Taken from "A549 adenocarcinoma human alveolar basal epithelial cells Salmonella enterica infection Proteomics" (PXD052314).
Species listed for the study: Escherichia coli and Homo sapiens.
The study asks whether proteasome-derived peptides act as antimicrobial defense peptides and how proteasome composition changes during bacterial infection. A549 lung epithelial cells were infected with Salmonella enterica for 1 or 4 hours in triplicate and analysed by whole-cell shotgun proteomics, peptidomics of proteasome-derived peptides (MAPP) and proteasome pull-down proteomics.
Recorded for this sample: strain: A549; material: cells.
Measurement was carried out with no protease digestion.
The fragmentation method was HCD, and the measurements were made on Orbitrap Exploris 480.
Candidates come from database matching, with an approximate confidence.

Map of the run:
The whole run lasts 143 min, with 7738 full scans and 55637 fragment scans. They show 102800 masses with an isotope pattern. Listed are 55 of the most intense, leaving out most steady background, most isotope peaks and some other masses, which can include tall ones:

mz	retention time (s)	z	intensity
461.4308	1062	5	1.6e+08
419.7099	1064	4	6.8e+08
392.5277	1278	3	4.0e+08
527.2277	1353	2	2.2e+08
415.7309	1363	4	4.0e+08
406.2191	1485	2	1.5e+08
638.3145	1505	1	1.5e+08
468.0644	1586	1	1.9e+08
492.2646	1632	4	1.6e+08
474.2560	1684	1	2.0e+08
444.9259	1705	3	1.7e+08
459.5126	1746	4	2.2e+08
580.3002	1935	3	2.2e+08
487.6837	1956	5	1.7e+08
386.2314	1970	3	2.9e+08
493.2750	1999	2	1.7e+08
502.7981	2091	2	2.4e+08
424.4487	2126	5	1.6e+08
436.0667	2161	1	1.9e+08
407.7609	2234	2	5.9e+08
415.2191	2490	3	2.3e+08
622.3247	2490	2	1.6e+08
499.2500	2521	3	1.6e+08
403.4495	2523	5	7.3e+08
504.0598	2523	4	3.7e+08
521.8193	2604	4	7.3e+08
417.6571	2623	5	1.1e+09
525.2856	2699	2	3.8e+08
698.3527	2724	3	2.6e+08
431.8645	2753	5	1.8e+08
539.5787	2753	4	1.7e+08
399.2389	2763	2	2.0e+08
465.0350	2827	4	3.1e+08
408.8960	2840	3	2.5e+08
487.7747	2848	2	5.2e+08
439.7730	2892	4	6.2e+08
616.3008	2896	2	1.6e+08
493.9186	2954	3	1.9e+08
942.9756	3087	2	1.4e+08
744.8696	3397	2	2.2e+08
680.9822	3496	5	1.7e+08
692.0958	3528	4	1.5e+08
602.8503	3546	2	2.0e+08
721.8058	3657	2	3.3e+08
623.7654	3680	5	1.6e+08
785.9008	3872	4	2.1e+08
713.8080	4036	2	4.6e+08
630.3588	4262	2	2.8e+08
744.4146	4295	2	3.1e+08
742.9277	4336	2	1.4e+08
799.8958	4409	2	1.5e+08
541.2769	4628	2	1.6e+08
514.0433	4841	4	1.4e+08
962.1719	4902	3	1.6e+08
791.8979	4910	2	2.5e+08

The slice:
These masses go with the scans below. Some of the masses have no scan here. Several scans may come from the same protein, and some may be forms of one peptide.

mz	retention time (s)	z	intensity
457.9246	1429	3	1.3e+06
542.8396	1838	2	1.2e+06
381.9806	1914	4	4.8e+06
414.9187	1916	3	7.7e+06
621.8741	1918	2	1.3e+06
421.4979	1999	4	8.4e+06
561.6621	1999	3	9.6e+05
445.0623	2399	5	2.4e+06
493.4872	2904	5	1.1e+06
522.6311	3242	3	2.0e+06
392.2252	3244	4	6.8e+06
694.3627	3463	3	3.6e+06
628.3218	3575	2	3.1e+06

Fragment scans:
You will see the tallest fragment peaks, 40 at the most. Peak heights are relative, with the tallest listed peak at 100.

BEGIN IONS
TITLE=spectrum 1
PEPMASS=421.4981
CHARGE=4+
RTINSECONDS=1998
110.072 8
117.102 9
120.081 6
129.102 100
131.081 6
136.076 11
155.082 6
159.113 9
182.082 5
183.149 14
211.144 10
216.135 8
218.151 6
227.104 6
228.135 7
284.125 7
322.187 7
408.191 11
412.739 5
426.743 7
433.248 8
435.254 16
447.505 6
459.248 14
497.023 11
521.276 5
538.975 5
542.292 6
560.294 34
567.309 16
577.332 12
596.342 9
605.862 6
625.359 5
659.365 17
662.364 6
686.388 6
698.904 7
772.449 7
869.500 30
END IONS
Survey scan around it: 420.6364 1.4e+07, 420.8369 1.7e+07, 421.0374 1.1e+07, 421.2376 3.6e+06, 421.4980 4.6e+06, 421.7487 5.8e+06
Peak annotations:
322.187 → y2
459.248 → y3
560.294 → y4
659.365 → y5
772.449 → y6
869.500 → y7
435.254 → y7^2+
605.862 → y10^2+
698.904 → y12^2+
686.388 → b7
426.743 → y7-17^2+
228.135 → b5-18^2+
131.081 → a2
110.072 → H immonium
120.081 → F immonium
Possible identities:
1) ASKSVNVKPLVTHRF	0.99

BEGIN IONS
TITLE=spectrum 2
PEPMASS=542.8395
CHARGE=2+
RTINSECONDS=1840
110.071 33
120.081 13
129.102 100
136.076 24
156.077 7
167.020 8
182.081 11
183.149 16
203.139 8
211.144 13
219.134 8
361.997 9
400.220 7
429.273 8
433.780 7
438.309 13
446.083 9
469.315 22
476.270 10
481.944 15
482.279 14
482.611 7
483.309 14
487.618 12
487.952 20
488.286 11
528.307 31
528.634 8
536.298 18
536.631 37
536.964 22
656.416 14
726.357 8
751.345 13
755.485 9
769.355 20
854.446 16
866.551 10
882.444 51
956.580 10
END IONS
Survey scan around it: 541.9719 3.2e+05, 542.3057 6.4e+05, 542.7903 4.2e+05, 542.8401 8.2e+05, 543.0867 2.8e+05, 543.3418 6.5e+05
Peak annotations:
219.134 → y2
429.273 → y4
956.580 → y9
528.307 → b5
656.416 → b6
866.551 → b8
433.780 → b8^2+
483.309 → b9^2+
Possible identities:
1) KSVNVKPLVT	0.90

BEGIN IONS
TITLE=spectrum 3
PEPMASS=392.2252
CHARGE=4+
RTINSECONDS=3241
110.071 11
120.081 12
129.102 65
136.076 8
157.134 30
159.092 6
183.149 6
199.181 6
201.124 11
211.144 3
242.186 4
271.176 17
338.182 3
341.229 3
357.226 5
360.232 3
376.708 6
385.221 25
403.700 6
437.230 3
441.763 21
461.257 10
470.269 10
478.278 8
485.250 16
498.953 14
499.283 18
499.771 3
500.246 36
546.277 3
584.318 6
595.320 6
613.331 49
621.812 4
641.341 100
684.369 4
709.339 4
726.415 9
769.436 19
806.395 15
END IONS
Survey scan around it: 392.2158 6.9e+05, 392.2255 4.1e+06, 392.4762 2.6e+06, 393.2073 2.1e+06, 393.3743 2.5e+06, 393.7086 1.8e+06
Peak annotations:
338.182 → y2
485.250 → y3
584.318 → y4
641.341 → y5
769.436 → y6
385.221 → y6^2+
441.763 → y7^2+
613.331 → y10^2+
461.257 → y11^3+
498.953 → y12^3+
341.229 → b3
470.269 → b4
684.369 → b6
376.708 → y6-17^2+
157.134 → a2
242.186 → int IK
500.246 → int REVD
120.081 → F immonium
136.076 → Y immonium
Possible identities:
1) AIREVDIKGVFRY	0.99

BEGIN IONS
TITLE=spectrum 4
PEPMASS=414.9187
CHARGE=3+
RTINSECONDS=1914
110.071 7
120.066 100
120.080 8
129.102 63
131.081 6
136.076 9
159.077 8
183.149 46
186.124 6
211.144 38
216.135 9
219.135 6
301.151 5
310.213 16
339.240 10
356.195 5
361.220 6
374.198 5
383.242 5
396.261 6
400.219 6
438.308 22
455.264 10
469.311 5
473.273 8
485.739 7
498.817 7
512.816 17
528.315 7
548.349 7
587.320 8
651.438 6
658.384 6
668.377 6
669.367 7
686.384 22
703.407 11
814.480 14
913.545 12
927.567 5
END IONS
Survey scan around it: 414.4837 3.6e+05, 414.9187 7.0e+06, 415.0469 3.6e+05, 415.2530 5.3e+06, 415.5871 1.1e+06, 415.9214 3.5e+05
Relative to scan 2, this peptide measures about 158.07 Da heavier. Shared peaks include that scan's y2. Moved by the same mass, divided by the ion's charge: that scan's b5 to 686.384 (b7 here), b6 to 814.480 (b8 here), b8^2+ to 512.816 (b10^2+ here).
Peak annotations:
120.066 → y1
219.135 → y2
159.077 → b2
473.273 → b5
587.320 → b6
686.384 → b7
814.480 → b8
512.816 → b10^2+
356.195 → b4-18
455.264 → b5-18
668.377 → b7-18
669.367 → b7-17
131.081 → a2
301.151 → int SVN
310.213 → int PLV
339.240 → int KPL
400.219 → int SVNV
438.308 → int VKPL
Possible identities:
1) ASKSVNVKPLVT	0.99

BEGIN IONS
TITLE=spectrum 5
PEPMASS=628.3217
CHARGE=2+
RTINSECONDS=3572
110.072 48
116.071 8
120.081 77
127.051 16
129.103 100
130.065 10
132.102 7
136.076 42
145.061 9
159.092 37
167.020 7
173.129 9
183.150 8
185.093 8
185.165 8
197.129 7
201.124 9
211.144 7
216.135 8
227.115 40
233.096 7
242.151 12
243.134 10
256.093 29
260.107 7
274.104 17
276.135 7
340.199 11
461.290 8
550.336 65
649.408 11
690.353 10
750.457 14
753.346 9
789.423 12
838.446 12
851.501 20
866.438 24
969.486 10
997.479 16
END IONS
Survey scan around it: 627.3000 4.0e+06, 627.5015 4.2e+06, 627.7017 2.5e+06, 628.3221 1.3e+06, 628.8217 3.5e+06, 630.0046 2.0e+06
Peak annotations:
227.115 → y2
340.199 → y3
550.336 → y5
649.408 → y6
750.457 → y7
851.501 → y8
145.061 → b2
274.104 → b3
127.051 → b2-18
256.093 → b3-18
461.290 → int PLLH
110.072 → H immonium
Possible identities:
1) GSEMTTVPLLHA	0.99

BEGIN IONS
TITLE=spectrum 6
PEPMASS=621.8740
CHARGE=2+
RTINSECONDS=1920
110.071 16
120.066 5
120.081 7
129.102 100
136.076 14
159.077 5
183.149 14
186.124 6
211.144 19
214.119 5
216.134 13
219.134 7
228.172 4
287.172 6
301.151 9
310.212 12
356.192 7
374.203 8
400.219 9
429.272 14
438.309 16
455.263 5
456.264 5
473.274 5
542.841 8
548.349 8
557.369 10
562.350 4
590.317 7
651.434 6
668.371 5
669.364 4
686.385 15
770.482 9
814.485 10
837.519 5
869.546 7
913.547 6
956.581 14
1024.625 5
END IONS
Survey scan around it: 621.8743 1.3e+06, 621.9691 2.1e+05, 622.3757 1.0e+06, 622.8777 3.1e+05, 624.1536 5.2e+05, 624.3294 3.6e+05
Same neutral mass as scan 4, at another charge and at about the same time. Recurring here: that scan's b2, b5, b7, b8, y1 and y2.
Peak annotations:
120.066 → y1
219.134 → y2
429.272 → y4
557.369 → y5
770.482 → y7
869.546 → y8
956.581 → y9
542.841 → y10^2+
159.077 → b2
287.172 → b3
374.203 → b4
473.274 → b5
686.385 → b7
814.485 → b8
456.264 → b9^2+
1024.625 → b10
562.350 → b11^2+
356.192 → b4-18
455.263 → b5-18
668.371 → b7-18
669.364 → b7-17
301.151 → int SVN
310.212 → int PLV
400.219 → int SVNV
438.309 → int VKPL
Possible identities:
1) ASKSVNVKPLVT	0.99

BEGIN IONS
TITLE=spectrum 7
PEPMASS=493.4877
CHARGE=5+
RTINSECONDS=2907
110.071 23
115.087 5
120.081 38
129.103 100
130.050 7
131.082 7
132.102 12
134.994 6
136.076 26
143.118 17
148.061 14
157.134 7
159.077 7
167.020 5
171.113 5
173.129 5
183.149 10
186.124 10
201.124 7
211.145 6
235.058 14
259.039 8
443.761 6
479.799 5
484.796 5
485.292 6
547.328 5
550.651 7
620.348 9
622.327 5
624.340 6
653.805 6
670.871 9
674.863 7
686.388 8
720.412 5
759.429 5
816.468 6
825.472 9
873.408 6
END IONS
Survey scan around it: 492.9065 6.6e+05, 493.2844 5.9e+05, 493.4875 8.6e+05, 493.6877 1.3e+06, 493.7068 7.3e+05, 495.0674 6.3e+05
Peak annotations:
148.061 → y1
620.348 → y10^2+
670.871 → y11^2+
720.412 → y12^2+
825.472 → y14^2+
550.651 → y14^3+
159.077 → b2
686.388 → b7
130.050 → y1-18
816.468 → y14-18^2+
131.082 → a2
110.071 → H immonium
120.081 → F immonium
Possible identities:
1) ASKSVNVKPLVTHRFPLEKALE	0.90

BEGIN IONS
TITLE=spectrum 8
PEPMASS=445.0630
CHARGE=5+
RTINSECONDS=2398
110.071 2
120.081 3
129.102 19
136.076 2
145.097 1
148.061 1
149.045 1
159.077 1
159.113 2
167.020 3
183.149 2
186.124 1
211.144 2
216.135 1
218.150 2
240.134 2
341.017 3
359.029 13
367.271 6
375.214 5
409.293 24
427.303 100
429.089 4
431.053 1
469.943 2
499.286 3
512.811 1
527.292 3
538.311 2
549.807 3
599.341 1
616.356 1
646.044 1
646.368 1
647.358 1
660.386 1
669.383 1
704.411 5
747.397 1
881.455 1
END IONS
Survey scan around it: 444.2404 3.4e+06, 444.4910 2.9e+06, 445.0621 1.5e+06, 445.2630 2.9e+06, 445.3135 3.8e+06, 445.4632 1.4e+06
Against scan 7, the neutral mass is about 242.12 Da lighter. Shared peaks include that scan's b2. Moved by the same mass, divided by the ion's charge: that scan's y10^2+ to 499.286 (y8^2+ here), y11^2+ to 549.807 (y9^2+ here), y12^2+ to 599.341 (y10^2+ here), y14^3+ to 469.943 (y12^3+ here).
Peak annotations:
218.150 → y2
499.286 → y8^2+
549.807 → y9^2+
599.341 → y10^2+
469.943 → y12^3+
159.077 → b2
512.811 → b10^2+
110.071 → H immonium
120.081 → F immonium
Possible identities:
1) ASKSVNVKPLVTHRFPLEKA	0.90

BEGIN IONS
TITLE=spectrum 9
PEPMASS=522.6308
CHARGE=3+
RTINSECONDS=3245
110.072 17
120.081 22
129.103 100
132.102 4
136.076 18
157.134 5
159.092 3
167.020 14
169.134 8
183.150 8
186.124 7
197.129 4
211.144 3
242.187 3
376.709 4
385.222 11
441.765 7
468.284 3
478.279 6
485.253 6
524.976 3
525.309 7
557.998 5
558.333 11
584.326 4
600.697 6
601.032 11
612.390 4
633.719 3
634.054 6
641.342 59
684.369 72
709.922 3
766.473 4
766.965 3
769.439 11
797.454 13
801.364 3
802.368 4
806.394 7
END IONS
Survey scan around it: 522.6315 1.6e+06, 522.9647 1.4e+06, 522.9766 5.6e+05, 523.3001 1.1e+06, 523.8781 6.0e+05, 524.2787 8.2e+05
The same neutral mass as scan 3, in a different charge state and at about the same time. The peaks in common include that scan's b6, y3, y4, y5, y6, y6^2+ and y7^2+.
Peak annotations:
485.253 → y3
584.326 → y4
641.342 → y5
769.439 → y6
385.222 → y6^2+
441.765 → y7^2+
684.369 → b6
797.454 → b7
376.709 → y6-17^2+
157.134 → a2
186.124 → int KG
242.187 → int IK
120.081 → F immonium
136.076 → Y immonium
Possible identities:
1) AIREVDIKGVFRY	0.90

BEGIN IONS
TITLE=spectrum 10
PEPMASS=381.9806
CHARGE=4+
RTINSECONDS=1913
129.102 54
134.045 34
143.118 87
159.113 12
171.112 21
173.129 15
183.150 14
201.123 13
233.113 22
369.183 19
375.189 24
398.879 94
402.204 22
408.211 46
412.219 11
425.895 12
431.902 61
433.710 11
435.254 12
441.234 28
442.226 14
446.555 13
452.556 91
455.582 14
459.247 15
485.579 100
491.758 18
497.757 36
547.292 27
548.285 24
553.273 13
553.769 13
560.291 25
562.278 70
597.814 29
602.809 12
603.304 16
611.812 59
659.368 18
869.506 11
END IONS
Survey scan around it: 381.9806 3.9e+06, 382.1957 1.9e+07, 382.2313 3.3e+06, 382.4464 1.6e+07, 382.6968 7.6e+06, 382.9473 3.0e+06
Against scan 1, the neutral mass is about 158.07 Da lighter. Shared peaks include scan 1's y3, y4, y5, y7 and y7^2+.
Peak annotations:
459.247 → y3
560.291 → y4
659.368 → y5
869.506 → y7
435.254 → y7^2+
441.234 → y3-18
442.226 → y3-17
412.219 → b4-17
Possible identities:
1) KSVNVKPLVTHRF	0.90

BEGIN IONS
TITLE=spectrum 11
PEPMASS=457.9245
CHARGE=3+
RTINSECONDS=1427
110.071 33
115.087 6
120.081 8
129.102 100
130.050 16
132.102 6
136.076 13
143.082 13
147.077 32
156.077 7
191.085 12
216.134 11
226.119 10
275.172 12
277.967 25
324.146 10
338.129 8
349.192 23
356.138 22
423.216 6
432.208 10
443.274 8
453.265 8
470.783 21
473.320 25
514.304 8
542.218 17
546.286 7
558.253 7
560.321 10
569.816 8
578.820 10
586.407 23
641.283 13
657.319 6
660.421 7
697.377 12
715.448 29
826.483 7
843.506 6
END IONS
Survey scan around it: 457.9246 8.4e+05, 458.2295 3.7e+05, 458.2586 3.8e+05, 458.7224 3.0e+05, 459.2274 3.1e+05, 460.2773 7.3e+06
Peak annotations:
473.320 → y4
586.407 → y5
715.448 → y6
843.506 → y7
470.783 → y8^2+
514.304 → y9^2+
578.820 → y10^2+
216.134 → b2
432.208 → b4
657.319 → b6
826.483 → y7-17
569.816 → y10-18^2+
Possible identities:
1) SKESPQEIARKV	0.99

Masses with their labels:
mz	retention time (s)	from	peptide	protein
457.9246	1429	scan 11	SKESPQEIARKV	SORD
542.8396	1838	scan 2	KSVNVKPLVT	SORD
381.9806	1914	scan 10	KSVNVKPLVTHRF	SORD
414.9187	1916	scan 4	ASKSVNVKPLVT	SORD
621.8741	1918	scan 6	ASKSVNVKPLVT	SORD
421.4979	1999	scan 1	ASKSVNVKPLVTHRF	SORD
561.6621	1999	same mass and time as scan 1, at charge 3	ASKSVNVKPLVTHRF	SORD
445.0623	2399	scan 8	ASKSVNVKPLVTHRFPLEKA	SORD
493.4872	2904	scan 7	ASKSVNVKPLVTHRFPLEKALE	SORD
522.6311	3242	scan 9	AIREVDIKGVFRY	SORD
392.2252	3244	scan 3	AIREVDIKGVFRY	SORD
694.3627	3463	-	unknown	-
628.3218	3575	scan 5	GSEMTTVPLLHA	SORD

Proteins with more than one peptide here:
- Scans 1, 2, 3, 4, 5, 6, 7, 8, 9, 10 and 11: 9 peptides of Sorbitol dehydrogenase (SORD, Q00796). These scans cover residues 225-236, 276-300 and 312-333 of its 357 residues.